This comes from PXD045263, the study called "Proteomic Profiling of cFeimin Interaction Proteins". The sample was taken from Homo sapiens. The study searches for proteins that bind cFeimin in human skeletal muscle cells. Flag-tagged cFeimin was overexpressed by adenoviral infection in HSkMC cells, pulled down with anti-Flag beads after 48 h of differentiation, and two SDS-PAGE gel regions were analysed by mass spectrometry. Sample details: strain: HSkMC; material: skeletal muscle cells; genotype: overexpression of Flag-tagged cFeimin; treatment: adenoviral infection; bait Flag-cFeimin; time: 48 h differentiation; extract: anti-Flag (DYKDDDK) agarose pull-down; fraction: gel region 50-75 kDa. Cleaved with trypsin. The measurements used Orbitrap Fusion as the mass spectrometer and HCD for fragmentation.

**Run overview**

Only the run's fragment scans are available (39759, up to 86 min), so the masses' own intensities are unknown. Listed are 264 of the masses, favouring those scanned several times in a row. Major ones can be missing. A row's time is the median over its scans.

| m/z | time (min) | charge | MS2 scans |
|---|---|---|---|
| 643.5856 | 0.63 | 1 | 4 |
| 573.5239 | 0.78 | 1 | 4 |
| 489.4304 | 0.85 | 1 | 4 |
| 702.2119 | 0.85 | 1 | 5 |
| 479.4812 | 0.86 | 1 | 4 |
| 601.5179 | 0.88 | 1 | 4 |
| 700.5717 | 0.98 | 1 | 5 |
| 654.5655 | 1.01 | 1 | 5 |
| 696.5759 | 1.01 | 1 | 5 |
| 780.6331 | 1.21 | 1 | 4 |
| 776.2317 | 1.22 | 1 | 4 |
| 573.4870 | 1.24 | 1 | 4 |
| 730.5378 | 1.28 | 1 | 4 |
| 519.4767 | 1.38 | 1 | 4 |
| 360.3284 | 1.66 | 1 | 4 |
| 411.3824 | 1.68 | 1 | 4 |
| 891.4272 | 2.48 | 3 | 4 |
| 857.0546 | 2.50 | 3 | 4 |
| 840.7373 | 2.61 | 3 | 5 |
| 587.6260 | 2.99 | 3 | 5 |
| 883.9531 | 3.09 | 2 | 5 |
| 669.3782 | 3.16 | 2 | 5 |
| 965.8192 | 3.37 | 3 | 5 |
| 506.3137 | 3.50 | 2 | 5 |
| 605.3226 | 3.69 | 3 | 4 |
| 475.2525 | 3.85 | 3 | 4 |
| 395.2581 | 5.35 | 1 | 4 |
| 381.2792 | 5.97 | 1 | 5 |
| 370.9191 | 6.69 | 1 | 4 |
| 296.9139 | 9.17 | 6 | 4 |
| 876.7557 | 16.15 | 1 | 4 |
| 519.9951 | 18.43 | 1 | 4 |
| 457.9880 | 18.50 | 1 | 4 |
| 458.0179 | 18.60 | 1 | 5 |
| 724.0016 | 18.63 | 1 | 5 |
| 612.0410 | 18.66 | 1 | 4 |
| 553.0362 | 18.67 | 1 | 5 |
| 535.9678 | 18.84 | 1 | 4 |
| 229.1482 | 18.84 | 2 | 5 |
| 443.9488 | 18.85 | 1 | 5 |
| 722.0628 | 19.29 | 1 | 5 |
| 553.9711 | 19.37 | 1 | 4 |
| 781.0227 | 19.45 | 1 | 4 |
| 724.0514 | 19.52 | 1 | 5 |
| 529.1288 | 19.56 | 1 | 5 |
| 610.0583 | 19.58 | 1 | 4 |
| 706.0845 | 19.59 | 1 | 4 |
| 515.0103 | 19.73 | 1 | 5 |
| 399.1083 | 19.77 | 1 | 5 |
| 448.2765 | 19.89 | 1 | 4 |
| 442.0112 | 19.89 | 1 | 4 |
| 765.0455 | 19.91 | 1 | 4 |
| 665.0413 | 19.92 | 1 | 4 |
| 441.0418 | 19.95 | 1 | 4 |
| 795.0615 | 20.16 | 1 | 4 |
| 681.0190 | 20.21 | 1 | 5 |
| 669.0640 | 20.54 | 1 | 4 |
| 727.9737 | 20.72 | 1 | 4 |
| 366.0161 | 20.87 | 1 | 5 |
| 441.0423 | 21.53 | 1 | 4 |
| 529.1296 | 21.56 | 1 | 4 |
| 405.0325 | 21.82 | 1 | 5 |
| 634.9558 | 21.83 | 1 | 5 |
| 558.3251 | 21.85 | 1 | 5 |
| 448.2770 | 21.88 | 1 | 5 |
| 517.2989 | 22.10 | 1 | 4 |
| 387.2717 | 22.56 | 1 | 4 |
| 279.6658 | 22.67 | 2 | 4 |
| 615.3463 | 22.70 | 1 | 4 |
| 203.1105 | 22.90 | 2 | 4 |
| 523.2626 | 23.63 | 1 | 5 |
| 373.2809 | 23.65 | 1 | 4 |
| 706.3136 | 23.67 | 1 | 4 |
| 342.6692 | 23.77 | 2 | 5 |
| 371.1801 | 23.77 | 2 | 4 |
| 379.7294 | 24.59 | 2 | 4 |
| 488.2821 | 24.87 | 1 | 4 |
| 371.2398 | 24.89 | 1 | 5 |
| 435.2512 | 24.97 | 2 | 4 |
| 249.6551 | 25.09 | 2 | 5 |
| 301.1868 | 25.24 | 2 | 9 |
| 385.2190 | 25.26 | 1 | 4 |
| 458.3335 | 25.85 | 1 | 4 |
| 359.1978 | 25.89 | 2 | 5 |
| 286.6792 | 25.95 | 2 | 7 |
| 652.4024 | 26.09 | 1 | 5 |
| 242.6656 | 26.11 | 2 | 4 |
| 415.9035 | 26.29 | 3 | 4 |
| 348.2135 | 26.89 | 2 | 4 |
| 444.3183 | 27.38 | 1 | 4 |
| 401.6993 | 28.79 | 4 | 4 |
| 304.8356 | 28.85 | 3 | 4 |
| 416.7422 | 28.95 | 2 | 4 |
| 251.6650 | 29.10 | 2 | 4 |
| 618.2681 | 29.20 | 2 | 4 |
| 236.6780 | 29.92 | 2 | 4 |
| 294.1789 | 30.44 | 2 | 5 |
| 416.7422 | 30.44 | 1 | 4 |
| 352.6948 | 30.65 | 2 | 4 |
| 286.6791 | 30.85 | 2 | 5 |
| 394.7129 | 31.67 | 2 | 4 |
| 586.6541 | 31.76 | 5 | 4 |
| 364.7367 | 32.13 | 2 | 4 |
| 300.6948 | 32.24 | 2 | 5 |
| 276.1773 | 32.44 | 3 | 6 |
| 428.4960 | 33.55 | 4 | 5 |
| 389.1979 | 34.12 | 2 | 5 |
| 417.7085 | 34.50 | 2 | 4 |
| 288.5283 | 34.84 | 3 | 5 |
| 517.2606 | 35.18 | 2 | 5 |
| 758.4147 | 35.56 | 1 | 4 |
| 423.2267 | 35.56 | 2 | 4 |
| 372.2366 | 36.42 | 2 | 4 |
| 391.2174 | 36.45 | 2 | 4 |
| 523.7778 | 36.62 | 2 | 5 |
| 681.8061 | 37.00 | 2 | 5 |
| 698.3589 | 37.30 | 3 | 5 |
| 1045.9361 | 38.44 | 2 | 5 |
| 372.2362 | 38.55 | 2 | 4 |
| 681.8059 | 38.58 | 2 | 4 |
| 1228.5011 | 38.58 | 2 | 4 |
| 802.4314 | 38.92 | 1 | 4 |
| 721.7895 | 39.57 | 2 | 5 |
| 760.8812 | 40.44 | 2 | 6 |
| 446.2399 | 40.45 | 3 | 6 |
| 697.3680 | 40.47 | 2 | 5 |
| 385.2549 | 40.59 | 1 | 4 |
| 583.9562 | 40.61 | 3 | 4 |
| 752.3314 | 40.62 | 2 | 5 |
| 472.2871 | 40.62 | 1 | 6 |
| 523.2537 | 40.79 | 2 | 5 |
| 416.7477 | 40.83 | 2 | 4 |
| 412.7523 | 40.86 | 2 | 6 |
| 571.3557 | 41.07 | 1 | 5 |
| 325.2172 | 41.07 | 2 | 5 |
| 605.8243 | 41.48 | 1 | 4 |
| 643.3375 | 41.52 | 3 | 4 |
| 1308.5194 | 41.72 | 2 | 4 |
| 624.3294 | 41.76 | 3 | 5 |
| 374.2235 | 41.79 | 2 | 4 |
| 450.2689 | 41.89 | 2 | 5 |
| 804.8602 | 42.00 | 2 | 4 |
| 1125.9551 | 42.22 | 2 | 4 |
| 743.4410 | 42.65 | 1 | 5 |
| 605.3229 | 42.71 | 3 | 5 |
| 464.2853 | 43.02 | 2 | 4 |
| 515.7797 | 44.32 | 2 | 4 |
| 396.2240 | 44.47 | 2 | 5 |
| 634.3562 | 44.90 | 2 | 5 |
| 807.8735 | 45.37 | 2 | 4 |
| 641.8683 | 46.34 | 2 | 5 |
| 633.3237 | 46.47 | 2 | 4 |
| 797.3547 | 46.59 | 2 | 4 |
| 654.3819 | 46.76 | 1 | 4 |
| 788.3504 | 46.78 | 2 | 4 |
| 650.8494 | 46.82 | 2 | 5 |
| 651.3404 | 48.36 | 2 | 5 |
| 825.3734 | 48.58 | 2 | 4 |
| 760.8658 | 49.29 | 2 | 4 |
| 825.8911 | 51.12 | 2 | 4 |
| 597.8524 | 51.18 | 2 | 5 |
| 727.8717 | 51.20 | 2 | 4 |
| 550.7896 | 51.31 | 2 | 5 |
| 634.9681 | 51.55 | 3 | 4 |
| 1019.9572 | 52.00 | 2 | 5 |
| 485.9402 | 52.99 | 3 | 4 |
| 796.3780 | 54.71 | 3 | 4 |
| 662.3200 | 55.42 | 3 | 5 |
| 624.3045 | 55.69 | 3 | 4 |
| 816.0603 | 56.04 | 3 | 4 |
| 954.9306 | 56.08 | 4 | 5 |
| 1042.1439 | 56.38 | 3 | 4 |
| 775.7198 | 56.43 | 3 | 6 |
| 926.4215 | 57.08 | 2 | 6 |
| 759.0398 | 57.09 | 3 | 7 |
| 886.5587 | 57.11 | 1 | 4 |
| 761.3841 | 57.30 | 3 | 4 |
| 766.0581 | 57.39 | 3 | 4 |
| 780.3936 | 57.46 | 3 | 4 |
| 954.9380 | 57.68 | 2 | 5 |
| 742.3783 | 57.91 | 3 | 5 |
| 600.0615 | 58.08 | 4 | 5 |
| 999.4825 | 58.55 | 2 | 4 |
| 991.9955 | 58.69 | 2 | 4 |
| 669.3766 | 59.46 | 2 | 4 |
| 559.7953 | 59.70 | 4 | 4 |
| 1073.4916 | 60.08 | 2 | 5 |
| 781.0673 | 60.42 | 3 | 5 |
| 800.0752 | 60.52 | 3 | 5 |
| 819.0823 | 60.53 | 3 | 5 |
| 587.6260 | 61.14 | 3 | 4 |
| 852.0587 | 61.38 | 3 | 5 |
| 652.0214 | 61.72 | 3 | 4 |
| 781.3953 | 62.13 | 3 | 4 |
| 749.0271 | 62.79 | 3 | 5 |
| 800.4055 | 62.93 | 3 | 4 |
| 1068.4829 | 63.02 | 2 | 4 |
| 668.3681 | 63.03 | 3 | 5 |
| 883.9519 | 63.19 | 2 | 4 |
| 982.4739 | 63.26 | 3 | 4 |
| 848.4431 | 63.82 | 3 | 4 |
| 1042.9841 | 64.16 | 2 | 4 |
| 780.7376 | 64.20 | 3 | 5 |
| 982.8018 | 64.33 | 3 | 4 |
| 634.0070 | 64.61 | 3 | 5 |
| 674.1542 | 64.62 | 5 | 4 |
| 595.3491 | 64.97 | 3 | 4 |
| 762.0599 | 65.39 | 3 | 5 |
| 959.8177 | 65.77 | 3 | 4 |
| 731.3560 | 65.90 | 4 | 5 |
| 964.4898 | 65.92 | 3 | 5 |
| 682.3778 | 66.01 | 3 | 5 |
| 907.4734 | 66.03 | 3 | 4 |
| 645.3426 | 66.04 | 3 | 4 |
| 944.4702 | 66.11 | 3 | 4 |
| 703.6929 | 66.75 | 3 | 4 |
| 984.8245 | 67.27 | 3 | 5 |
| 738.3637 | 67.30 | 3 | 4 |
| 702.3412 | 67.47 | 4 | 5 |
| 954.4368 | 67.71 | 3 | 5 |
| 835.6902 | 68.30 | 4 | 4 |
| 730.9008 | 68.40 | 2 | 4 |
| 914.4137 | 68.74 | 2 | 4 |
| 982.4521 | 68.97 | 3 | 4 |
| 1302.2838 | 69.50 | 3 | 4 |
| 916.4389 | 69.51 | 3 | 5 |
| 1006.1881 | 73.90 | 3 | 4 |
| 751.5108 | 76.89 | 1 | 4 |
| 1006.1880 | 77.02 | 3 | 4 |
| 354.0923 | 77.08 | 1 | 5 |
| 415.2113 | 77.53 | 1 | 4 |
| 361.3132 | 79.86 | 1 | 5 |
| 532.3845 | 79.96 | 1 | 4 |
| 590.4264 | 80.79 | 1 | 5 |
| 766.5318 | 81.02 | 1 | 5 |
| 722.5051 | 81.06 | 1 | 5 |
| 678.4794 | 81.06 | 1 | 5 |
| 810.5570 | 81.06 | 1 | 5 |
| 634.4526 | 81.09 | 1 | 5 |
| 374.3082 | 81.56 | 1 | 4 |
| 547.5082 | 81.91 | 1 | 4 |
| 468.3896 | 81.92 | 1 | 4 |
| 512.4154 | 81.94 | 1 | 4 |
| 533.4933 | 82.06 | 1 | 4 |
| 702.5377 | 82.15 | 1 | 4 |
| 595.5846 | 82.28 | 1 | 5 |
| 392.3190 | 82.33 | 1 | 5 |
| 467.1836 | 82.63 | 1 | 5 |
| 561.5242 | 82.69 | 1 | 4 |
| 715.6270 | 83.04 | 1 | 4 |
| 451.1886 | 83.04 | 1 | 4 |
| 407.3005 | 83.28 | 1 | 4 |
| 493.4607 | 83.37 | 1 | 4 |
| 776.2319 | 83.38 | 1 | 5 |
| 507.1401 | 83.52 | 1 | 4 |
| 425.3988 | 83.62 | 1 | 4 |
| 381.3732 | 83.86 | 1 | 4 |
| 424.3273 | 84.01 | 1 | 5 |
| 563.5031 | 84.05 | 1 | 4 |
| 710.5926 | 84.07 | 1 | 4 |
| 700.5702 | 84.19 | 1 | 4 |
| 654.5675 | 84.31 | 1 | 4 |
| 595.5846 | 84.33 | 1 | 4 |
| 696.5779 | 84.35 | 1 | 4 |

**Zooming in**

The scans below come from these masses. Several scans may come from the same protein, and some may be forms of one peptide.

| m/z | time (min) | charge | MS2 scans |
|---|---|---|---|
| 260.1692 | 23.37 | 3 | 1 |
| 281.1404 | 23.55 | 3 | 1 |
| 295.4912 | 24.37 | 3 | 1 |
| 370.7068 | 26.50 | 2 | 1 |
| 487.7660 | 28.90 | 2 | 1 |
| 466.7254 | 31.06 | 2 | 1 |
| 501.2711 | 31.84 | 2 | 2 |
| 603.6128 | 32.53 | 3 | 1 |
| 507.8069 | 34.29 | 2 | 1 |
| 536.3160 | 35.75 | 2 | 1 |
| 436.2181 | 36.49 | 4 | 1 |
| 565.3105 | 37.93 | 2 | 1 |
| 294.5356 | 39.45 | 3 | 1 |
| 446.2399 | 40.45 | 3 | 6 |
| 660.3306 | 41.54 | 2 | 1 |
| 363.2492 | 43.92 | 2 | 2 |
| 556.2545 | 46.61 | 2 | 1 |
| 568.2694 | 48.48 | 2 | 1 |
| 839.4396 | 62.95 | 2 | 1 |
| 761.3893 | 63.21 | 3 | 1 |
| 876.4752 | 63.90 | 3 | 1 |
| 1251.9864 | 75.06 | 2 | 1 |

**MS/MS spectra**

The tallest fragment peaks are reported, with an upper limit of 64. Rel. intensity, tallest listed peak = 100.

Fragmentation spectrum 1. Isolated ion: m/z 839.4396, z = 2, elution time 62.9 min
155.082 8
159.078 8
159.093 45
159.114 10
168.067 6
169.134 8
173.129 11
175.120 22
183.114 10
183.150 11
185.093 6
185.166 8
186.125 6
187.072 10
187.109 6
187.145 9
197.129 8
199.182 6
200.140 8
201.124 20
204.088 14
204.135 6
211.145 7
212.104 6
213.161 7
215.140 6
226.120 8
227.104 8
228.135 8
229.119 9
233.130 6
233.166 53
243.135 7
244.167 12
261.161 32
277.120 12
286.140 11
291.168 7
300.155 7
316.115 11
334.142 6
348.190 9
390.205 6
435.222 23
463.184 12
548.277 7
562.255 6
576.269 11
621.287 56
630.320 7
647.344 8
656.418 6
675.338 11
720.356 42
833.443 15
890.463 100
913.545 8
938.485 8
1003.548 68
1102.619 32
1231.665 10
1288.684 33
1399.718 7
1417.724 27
Assigned peaks: none made
Top candidate: no peptide assigned

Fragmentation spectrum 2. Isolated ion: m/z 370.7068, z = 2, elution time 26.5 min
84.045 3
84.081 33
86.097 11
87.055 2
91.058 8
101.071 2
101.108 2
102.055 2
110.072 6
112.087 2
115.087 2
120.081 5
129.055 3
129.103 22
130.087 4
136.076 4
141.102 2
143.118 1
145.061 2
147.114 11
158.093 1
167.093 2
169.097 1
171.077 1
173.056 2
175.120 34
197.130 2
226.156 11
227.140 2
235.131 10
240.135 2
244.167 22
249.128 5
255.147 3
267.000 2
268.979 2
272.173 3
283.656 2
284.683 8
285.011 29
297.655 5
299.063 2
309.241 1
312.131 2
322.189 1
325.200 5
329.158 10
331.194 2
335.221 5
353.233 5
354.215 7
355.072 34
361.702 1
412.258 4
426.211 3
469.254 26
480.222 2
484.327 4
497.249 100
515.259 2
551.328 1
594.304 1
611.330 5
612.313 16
Assigned peaks: 497.249 (b5); 84.081 (K-17 immonium); 469.254 (a5); 244.167 (y2); 129.103 (y1-18); 147.114 (y1); 226.156 (y2-18); 329.158 (b3); 284.683 (y5^2+); 325.200 (internal RPA); 297.655 (b6^2+); 249.128 (b5^2+); 130.087 (y1-17); 412.258 (y4); 426.211 (b4); 101.108 (K immonium); 480.222 (b5-17); 112.087 (R-17 immonium); 312.131 (b3-17); 227.140 (y2-17); 173.056 (b2); 145.061 (a2); 361.702 (p-18^2+); 594.304 (b6); 551.328 (y5-17)
Top candidate: GDRPAPK
Conf.: strong, 95%

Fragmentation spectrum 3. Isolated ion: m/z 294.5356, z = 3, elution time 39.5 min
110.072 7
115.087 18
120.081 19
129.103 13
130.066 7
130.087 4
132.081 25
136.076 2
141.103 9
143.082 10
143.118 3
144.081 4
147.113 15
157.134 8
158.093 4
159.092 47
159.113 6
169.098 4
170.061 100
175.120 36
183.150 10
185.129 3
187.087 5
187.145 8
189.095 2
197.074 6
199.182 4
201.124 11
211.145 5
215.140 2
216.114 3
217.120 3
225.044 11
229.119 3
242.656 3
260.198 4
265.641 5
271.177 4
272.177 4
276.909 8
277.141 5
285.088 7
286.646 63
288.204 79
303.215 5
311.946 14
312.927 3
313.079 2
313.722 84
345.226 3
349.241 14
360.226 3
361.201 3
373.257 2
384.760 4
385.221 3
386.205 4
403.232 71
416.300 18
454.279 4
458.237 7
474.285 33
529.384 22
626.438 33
Assigned peaks: 313.722 (y5^2+); 175.120 (y1); 626.438 (y5); 529.384 (y4); 416.300 (y3); 349.241 (y6^2+); 157.134 (a2); 303.215 (y2); 384.760 (y7^2+); 158.093 (y1-17); 185.129 (b2)
Top candidate: LAAPLLKR
Conf.: very strong, 99%

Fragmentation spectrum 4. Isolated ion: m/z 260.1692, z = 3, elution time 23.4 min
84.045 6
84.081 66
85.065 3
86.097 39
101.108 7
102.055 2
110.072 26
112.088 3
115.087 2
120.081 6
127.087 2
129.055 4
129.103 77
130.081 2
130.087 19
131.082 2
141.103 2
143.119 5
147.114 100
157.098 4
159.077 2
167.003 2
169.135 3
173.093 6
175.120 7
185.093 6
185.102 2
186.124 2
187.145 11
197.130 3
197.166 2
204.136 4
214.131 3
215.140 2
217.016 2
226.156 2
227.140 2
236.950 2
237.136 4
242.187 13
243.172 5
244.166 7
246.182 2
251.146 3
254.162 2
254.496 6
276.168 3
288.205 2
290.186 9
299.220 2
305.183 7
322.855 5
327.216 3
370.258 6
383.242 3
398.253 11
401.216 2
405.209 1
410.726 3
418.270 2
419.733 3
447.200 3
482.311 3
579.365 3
Assigned peaks: 147.114 (y1); 129.103 (y1-18); 84.081 (K-17 immonium); 110.072 (H immonium); 130.087 (y1-17); 290.186 (y5^2+); 101.108 (a1); 254.496 (p-17^3+); 383.242 (y3); 482.311 (y4); 579.365 (y5); 246.182 (y2)
Top candidate: KAPVHVK
Conf.: very strong, 98%

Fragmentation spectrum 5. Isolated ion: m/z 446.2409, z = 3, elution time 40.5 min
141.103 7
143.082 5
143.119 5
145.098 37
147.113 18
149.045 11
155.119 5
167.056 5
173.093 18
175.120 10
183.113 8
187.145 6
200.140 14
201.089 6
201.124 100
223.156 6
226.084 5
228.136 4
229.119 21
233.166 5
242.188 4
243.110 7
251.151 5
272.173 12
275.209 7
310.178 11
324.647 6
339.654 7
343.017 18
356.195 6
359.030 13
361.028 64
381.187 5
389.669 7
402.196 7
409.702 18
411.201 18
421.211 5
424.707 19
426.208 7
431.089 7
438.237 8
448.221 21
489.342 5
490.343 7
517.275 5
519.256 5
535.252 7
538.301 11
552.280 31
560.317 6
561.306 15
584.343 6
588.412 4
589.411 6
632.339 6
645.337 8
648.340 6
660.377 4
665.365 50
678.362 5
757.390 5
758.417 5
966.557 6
Assigned peaks: none made
Top candidate: unidentified

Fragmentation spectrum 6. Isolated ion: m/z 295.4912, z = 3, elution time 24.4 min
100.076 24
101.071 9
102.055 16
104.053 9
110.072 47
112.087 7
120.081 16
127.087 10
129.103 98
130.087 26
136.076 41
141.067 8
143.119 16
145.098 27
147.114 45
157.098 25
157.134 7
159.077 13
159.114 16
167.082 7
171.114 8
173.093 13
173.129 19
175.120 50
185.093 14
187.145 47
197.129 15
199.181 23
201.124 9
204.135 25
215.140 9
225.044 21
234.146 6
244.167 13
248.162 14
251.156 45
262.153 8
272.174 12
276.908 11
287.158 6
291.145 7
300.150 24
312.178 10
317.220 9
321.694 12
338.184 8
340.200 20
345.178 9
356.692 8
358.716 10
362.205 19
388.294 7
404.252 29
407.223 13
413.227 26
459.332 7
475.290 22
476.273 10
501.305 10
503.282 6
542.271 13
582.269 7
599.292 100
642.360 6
Assigned peaks: 599.292 (y5); 175.120 (y1); 110.072 (H immonium); 145.098 (a2); 413.227 (y3); 300.150 (y5^2+); 102.055 (E immonium); 542.271 (y4); 173.093 (b2); 312.178 (y2); 356.692 (y6^2+); 582.269 (y5-17); 112.087 (R-17 immonium); 291.145 (y5-18^2+)
Top candidate: ATLGETHR
Conf.: very strong, 99%

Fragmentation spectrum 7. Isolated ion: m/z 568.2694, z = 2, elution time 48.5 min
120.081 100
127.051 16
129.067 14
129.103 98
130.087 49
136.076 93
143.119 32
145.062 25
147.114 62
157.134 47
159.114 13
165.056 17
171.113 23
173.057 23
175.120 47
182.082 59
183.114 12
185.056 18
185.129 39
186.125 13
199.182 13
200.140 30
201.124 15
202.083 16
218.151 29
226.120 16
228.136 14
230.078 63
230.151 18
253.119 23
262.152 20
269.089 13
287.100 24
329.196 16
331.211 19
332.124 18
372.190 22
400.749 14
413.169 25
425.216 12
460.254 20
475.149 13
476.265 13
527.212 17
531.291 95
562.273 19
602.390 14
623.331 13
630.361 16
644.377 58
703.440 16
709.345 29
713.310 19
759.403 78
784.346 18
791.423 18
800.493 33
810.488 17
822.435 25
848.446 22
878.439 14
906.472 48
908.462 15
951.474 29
Assigned peaks: 120.081 (F immonium); 531.291 (y5); 759.403 (y7); 230.078 (b2); 644.377 (y6); 906.472 (y8); 175.120 (y1); 460.254 (y4); 331.211 (y3); 202.083 (a2); 475.149 (b4-17)
Top candidate: DNFDIAEGVR
Conf.: very strong, 99%
Probably mixed in: ASEGPAFFPGR, 2+, precursor 568.28. Ions: 329.196 (y3); 476.265 (y4); 623.331 (y5); 791.423 (y7); 848.446 (y8)

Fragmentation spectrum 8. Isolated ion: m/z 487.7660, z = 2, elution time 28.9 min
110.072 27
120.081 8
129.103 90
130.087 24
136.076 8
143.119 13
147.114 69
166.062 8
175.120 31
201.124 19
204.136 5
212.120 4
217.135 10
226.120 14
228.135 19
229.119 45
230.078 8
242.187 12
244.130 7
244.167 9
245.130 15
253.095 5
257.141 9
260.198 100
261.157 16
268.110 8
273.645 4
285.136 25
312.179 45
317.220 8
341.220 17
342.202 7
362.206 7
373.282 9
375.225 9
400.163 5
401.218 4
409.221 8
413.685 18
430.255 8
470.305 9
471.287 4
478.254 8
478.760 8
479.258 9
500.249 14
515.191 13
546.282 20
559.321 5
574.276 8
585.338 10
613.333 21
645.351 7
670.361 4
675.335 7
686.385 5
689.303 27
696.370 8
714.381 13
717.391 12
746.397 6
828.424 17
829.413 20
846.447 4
Assigned peaks: 129.103 (y1-18); 147.114 (y1); 130.087 (y1-17); 613.333 (b5); 828.424 (b7); 261.157 (y2); 500.249 (b4); 714.381 (b6); 585.338 (a5); 479.258 (p-17^2+); 478.760 (p-18^2+); 696.370 (b6-18); 430.255 (y7^2+); 342.202 (internal DLI); 244.130 (y2-17); 362.206 (y3); 686.385 (a6)
Top candidate: DRDLITNK
Conf.: very strong, 99%

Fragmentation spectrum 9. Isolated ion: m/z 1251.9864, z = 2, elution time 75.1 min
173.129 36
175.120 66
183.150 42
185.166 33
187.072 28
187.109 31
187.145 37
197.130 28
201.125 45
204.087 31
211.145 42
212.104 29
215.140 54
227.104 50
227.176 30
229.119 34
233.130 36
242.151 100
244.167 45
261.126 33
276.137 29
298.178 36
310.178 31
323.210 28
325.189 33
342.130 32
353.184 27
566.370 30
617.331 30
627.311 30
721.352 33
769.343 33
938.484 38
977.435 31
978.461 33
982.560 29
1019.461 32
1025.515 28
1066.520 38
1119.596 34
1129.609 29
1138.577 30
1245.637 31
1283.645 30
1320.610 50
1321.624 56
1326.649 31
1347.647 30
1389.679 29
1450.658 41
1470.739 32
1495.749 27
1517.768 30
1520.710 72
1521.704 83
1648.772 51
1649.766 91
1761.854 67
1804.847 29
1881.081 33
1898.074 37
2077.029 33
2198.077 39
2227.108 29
Assigned peaks: none made
Top candidate: not identified

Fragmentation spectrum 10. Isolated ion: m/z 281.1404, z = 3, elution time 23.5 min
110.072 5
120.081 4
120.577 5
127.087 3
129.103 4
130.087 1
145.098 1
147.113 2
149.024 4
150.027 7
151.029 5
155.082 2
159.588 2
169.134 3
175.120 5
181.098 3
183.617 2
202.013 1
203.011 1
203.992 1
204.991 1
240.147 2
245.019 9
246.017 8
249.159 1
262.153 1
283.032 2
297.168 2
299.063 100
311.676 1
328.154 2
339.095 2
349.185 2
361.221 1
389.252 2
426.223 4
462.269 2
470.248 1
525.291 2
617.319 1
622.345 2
Assigned peaks: 110.072 (H immonium); 175.120 (y1); 120.081 (F immonium); 349.185 (y3); 328.154 (b3-18); 262.153 (y2)
Top candidate: HAHFSSR
Conf.: strong, 90%

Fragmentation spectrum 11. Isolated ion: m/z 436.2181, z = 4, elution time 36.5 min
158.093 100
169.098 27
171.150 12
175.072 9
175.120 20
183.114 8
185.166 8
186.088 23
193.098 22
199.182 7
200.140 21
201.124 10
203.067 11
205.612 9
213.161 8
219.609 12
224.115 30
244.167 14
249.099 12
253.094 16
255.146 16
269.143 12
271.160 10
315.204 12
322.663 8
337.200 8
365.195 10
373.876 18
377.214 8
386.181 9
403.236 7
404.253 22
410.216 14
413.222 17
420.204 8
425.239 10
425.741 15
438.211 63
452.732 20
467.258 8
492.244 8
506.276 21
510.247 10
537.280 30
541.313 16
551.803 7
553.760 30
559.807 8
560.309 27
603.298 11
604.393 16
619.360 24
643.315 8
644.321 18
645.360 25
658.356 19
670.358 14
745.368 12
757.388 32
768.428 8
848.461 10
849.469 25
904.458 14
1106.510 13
Assigned peaks: 438.211 (b4); 757.388 (y7); 537.280 (b5); 553.760 (y10^2+); 169.098 (b2-17); 404.253 (y4); 452.732 (y8^2+); 644.321 (y12-17^2+); 541.313 (y5); 410.216 (a4); 670.358 (y6); 904.458 (y8); 1106.510 (y10); 269.143 (b5^2+); 219.609 (b4^2+); 603.298 (y11^2+); 510.247 (y9^2+); 271.160 (y5^2+); 420.204 (b4-18)
Top candidate: GKDHVVSDFSEHGSLK
Conf.: very strong, 99%

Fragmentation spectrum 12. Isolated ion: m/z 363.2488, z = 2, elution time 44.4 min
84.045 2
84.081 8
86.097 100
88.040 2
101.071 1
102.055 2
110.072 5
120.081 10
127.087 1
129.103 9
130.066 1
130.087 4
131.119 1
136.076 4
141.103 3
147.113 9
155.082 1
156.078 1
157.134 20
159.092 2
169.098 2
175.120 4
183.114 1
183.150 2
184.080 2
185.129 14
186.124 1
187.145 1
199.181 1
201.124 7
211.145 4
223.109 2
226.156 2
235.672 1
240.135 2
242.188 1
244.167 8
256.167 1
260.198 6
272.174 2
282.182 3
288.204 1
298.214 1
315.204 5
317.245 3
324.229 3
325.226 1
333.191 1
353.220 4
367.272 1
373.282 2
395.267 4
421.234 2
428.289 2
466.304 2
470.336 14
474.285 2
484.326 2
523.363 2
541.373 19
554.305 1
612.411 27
Relative to scan 3, this peptide measures about 156.10 Da lighter. Shared peaks include that scan's b2. Shifted by that mass, divided by the ion's charge: that scan's y2 to 147.113 (y1 here), y3 to 260.198 (y2 here), y4 to 373.282 (y3 here), y5 to 470.336 (y4 here), y5^2+ to 235.672 (y4^2+ here).
Assigned peaks: 86.097 (L/I immonium); 612.411 (y6); 157.134 (a2); 541.373 (y5); 470.336 (y4); 185.129 (b2); 129.103 (y1-18); 147.113 (y1); 84.081 (K-17 immonium); 260.198 (y2); 211.145 (internal PL); 130.087 (y1-17); 353.220 (b4); 395.267 (internal APLL); 282.182 (internal APL); 324.229 (internal PLL); 141.103 (internal AP-28); 466.304 (b5); 183.150 (internal PL-28); 169.098 (internal AP); 240.135 (internal AAP); 373.282 (y3); 325.226 (a4); 256.167 (b3); 235.672 (y4^2+); 242.188 (y2-18)
Top candidate: LAAPLLK
Conf.: very strong, 98%

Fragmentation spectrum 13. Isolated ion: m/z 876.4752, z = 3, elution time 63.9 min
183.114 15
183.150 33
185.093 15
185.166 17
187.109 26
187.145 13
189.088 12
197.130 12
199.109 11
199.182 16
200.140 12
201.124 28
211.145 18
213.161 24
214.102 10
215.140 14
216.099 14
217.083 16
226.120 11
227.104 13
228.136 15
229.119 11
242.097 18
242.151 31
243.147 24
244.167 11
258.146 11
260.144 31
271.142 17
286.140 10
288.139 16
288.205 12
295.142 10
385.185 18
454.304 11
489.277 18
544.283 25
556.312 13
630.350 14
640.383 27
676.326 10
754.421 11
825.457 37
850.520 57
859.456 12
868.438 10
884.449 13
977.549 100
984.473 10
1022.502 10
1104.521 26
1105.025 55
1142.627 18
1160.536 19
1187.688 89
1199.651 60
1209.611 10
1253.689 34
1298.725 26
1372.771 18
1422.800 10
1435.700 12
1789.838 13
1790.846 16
Assigned peaks: 977.549 (y8); 1187.688 (y10); 1298.725 (y11-17); 187.109 (b2); 489.277 (y8^2+); 1372.771 (y12); 556.312 (b5); 288.205 (y2); 258.146 (internal SIG); 286.140 (internal PST)
Top candidate: SVLQQPSVNTSIGQPLPSTQLYLR with an M+1 precursor
Conf.: weak, 45%
Other contenders: SVLQQPSVN(deam)TSIGQPLPSTQLYLR, weak, 40%
Deamidation and a 13C precursor both add about 1 Da.

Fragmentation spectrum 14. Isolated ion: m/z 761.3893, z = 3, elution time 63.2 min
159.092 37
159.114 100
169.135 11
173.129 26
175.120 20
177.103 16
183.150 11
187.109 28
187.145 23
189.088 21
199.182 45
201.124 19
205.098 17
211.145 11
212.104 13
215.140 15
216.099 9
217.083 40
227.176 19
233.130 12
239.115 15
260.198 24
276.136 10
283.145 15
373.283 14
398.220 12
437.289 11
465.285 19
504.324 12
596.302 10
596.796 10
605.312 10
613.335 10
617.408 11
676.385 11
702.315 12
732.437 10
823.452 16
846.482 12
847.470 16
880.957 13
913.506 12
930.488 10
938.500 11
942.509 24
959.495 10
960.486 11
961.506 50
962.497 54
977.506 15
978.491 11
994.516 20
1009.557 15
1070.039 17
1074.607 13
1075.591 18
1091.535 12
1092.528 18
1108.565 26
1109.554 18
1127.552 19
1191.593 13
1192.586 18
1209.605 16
Assigned peaks: none made
Top candidate: no peptide assigned
Seems to contain ions of: IITHPNFNGNTLDNDIMLIK, 3+, precursor 761.73. Ions: 227.176 (b2); 260.198 (y2); 373.283 (y3); 465.285 (b4); 504.324 (y4); 617.408 (y5); 732.437 (y6); 961.506 (y8); 994.516 (b9); 1209.605 (b11)

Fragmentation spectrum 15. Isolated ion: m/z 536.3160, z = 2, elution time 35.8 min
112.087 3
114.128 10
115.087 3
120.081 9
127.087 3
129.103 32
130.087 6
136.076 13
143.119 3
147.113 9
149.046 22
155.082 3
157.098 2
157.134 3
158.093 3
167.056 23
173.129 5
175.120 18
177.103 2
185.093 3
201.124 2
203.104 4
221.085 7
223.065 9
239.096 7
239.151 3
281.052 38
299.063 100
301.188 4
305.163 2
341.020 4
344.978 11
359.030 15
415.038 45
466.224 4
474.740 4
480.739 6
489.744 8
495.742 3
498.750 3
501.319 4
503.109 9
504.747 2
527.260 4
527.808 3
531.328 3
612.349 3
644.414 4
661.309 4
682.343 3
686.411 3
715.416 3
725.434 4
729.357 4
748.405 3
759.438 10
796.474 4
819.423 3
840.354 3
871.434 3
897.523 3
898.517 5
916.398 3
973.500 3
Assigned peaks: 129.103 (a1); 175.120 (y1); 759.438 (y7); 898.517 (y8-17); 725.434 (b6); 644.414 (y6); 796.474 (b7); 158.093 (y1-17); 527.808 (p-17^2+); 531.328 (y5); 112.087 (R-17 immonium); 612.349 (b5); 897.523 (b8); 157.098 (b1)
Top candidate: (cam)-VRDIAIATR
Conf.: moderate, 65%

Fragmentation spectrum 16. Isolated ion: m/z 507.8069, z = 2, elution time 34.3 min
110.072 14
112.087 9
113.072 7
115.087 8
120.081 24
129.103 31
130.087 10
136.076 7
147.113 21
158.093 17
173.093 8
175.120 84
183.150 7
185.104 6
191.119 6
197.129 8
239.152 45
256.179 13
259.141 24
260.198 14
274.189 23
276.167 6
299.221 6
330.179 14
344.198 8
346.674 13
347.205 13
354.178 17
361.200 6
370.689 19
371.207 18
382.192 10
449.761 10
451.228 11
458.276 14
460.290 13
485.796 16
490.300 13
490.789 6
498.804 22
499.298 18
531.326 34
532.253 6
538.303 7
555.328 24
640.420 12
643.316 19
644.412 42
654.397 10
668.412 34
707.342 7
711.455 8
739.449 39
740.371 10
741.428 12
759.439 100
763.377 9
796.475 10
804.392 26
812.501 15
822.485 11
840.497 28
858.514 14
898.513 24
Assigned peaks: 759.439 (y7); 175.120 (y1); 239.152 (b2-17); 644.412 (y6); 739.449 (b7); 668.412 (b6); 531.326 (y5); 840.497 (b8); 259.141 (y2-17); 898.513 (y8-17); 555.328 (b5); 498.804 (p-18^2+); 499.298 (p-17^2+); 371.207 (b3); 158.093 (y1-17); 354.178 (b3-17); 812.501 (a8); 330.179 (y3-17); 458.276 (y8^2+); 347.205 (y3); 256.179 (b2); 460.290 (y4); 640.420 (a6); 741.428 (y7-18); 822.485 (b8-18); 449.761 (y8-17^2+); 112.087 (R-17 immonium); 711.455 (a7); 173.093 (internal AT); 538.303 (b5-17); 276.167 (y2)
Top candidate: VRDIAIATR
Conf.: very strong, 99%

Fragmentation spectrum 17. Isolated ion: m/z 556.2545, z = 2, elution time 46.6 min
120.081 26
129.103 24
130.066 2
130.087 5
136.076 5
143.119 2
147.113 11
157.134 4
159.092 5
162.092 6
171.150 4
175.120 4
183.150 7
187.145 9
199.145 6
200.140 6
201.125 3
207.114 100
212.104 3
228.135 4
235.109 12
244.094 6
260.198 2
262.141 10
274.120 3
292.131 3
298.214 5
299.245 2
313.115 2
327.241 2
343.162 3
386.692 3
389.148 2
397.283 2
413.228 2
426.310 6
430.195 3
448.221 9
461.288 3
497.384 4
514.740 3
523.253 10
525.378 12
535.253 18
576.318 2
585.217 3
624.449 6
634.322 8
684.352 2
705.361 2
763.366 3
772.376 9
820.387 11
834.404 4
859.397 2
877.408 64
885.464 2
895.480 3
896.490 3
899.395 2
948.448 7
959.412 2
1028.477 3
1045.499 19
Assigned peaks: 207.114 (a2); 877.408 (y8); 120.081 (F immonium); 129.103 (y1-18); 535.253 (y4); 235.109 (b2); 147.113 (y1); 820.387 (y7); 262.141 (y2); 448.221 (y3); 634.322 (y5); 244.094 (internal GGE); 130.087 (y1-17); 159.092 (W immonium); 763.366 (y6); 343.162 (internal GGEV); 274.120 (b3-18); 292.131 (b3); 859.397 (y8-18); 389.148 (internal SWD)
Top candidate: SFGGEVSWDK
Conf.: very strong, 99%
Probably mixed in: KVVVVVPNEEDWKK, 3+, precursor 556.98. Ions: 327.241 (b3); 426.310 (b4); 461.288 (y3); 525.378 (b5); 576.318 (y4); 624.449 (b6); 705.361 (y5); 834.404 (y6); 948.448 (y7); 1045.499 (y8)

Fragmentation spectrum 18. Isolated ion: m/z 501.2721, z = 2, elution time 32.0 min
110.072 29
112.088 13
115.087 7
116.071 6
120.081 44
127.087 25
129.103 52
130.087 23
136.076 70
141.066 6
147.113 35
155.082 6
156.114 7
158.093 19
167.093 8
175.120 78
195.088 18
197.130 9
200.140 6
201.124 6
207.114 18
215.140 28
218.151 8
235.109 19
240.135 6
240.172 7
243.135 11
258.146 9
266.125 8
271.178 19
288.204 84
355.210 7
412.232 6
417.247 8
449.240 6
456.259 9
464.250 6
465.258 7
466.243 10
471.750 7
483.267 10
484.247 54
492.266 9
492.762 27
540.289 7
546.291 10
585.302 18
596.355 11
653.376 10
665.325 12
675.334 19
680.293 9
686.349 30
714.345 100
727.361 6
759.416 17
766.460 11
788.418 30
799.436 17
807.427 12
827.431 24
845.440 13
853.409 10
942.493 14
Assigned peaks: 136.076 (Y immonium); 129.103 (y1-18); 147.113 (y1); 110.072 (H immonium); 215.140 (a2); 492.762 (p-17^2+); 130.087 (y1-17); 759.416 (y6); 243.135 (b2); 596.355 (y5); 483.267 (y4); 466.243 (y4-17); 492.266 (p-18^2+); 218.151 (y2); 355.210 (y3); 465.258 (y4-18); 200.140 (y2-18); 201.124 (y2-17)
Top candidate: ELYIQHAK
Conf.: strong, 90%

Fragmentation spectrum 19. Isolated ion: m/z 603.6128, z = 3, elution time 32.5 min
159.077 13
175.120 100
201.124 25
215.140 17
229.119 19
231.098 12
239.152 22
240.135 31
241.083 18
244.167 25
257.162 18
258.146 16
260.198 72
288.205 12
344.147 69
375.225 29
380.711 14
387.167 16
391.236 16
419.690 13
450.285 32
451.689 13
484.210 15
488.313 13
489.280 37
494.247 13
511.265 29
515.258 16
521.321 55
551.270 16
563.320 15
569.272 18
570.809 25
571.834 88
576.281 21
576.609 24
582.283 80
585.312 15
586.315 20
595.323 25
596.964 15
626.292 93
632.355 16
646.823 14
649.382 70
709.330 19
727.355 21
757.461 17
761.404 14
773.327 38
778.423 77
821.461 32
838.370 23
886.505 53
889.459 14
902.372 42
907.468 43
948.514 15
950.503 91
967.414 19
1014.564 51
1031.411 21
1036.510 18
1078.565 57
Assigned peaks: 175.120 (y1); 626.292 (b5); 582.283 (p-64^3+); 778.423 (y6); 649.382 (y5); 521.321 (y4); 907.468 (y7); 902.372 (b7); 773.327 (b6); 450.285 (y3); 511.265 (b4); 838.370 (b7-64); 1031.411 (b8); 709.330 (b6-64); 967.414 (b8-64); 1036.510 (y8); 632.355 (y5-17); 387.167 (b6^2+); 761.404 (y6-17); 889.459 (y7-18); 380.711 (y6-18^2+); 451.689 (b7^2+)
Top candidate: (cam)-RPAEDM(ox)EEEQAFKR
Conf.: weak, 55%
Other contenders: RPAE(cam)DM(ox)EEEQAFKR, very weak, 15%
These differ only in where the modification sits.

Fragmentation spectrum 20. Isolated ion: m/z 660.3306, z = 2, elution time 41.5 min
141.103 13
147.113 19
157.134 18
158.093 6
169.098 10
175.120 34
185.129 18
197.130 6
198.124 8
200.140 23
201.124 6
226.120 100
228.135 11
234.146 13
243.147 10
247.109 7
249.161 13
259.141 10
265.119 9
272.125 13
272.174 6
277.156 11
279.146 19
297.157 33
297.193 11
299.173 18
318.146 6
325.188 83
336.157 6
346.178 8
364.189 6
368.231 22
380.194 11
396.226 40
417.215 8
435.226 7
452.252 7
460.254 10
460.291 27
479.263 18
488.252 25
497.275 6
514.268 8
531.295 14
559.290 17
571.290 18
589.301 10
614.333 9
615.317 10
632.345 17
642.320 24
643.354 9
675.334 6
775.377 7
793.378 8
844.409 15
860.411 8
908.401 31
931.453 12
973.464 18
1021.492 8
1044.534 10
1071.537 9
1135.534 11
Assigned peaks: 908.401 (y7); 147.113 (y1); 185.129 (b2); 157.134 (a2); 299.173 (b3); 844.409 (y7-64); 1135.534 (y9); 1071.537 (y9-64); 1021.492 (y8); 793.378 (y6)
Top candidate: LANIDEEM(ox)LQK
Conf.: strong, 90%

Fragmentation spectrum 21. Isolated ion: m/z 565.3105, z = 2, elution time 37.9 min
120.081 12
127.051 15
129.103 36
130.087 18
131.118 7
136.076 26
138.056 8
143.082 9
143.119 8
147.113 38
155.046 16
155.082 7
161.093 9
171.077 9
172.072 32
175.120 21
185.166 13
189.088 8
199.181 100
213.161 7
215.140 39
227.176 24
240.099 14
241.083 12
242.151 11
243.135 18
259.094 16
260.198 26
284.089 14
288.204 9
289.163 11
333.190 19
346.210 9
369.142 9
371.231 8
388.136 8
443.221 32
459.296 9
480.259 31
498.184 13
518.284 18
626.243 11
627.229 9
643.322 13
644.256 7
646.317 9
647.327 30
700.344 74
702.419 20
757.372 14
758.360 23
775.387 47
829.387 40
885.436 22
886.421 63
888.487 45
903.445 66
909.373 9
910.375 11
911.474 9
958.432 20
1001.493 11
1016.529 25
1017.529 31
Assigned peaks: 199.181 (a2); 903.445 (y7); 886.421 (y7-17); 775.387 (y6); 215.140 (internal EI-28); 147.113 (y1); 129.103 (y1-18); 443.221 (y7-18^2+); 1017.529 (y8 iso1); 647.327 (y5); 260.198 (y2); 1016.529 (y8); 227.176 (b2); 758.360 (y6-17); 885.436 (y7-18); 243.135 (internal EI); 518.284 (y4); 130.087 (y1-17); 259.094 (internal EE); 757.372 (y6-18); 241.083 (internal EE-18); 242.151 (internal LQ); 388.136 (internal EEE); 371.231 (y3-18)
Top candidate: LLQQEEEIK
Conf.: very strong, 99%

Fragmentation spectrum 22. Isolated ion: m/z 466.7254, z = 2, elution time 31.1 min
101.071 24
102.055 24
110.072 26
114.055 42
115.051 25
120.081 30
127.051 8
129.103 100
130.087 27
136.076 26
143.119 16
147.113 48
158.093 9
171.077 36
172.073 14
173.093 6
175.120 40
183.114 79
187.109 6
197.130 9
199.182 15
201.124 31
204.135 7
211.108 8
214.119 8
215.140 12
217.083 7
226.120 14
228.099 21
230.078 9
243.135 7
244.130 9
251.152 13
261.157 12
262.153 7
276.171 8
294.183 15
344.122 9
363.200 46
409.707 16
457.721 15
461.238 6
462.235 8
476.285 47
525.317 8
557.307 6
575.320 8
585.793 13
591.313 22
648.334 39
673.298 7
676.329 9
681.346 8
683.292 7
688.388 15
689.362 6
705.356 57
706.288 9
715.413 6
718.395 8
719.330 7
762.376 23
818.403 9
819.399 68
Assigned peaks: 819.399 (y9); 705.356 (y7); 476.285 (y4); 363.200 (y3); 114.055 (b1); 175.120 (y1); 648.334 (y6); 171.077 (b2); 762.376 (y8); 591.313 (y5); 228.099 (b3); 457.721 (p-18^2+); 172.073 (internal GGG); 230.078 (internal GGD); 158.093 (y1-17); 276.171 (y2)
Top candidate: (ac)-AGGGGDLSTR
Conf.: very strong, 99%

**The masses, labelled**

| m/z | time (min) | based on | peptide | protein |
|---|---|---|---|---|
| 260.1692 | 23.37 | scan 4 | KAPVHVK | EPRS1 |
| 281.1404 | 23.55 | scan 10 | HAHFSSR | MYO1D |
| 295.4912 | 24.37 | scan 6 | ATLGETHR | GBA1 |
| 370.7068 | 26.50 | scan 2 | GDRPAPK | ATAD3A (or a close relative) |
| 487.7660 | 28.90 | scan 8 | DRDLITNK | SP100 |
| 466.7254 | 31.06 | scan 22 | (ac)-AGGGGDLSTR | SP100 |
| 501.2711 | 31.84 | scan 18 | ELYIQHAK | - |
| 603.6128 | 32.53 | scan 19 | (cam)-RPAEDM(ox)EEEQAFKR (uncertain) | HNRNPK, if the peptide is right |
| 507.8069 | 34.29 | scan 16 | VRDIAIATR | ATAD3A (or a close relative) |
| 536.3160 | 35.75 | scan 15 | (cam)-VRDIAIATR (uncertain) | ATAD3A (or a close relative), if the peptide is right |
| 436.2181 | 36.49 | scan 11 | GKDHVVSDFSEHGSLK | ALDH18A1 |
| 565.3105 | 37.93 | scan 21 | LLQQEEEIK | RARS1 |
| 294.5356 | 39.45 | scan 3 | LAAPLLKR | ALDH18A1 |
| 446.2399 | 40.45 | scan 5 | unknown | - |
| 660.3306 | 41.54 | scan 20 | LANIDEEM(ox)LQK | RARS1 |
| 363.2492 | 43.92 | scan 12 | LAAPLLK | ALDH18A1 |
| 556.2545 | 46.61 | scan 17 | SFGGEVSWDK | PES1 |
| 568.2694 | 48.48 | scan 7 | DNFDIAEGVR | OAS2 |
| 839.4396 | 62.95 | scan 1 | unknown | - |
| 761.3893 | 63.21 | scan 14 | unknown | - |
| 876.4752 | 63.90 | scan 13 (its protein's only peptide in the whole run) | SVLQQPSVNTSIGQPLPSTQLYLR with an M+1 precursor (uncertain) | ZBTB20 (rests on one peptide) |
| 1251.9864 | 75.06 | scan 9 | unknown | - |

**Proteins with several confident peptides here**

- Scans 2 and 16: 2 peptides of ATPase family AAA domain-containing protein 3A (ATAD3A, Q9NVI7). These scans cover residues 38-44 and 328-336 of its 586 residues. Each could also come from a close relative. Scan 15 may belong here too.
- Scans 3, 11 and 12: 3 peptides of Delta-1-pyrroline-5-carboxylate synthase (ALDH18A1, P54886). These scans cover residues 418-425 and 766-781 of its 795 residues.
- Scans 8 and 22: 2 peptides of Nuclear autoantigen Sp-100 (SP100, P23497). These scans cover residues 2-11 and 80-87 of its 879 residues.
- Scans 20 and 21: 2 peptides of Arginine--tRNA ligase, cytoplasmic (RARS1, P54136). These scans cover residues 12-20 and 547-557 of its 660 residues.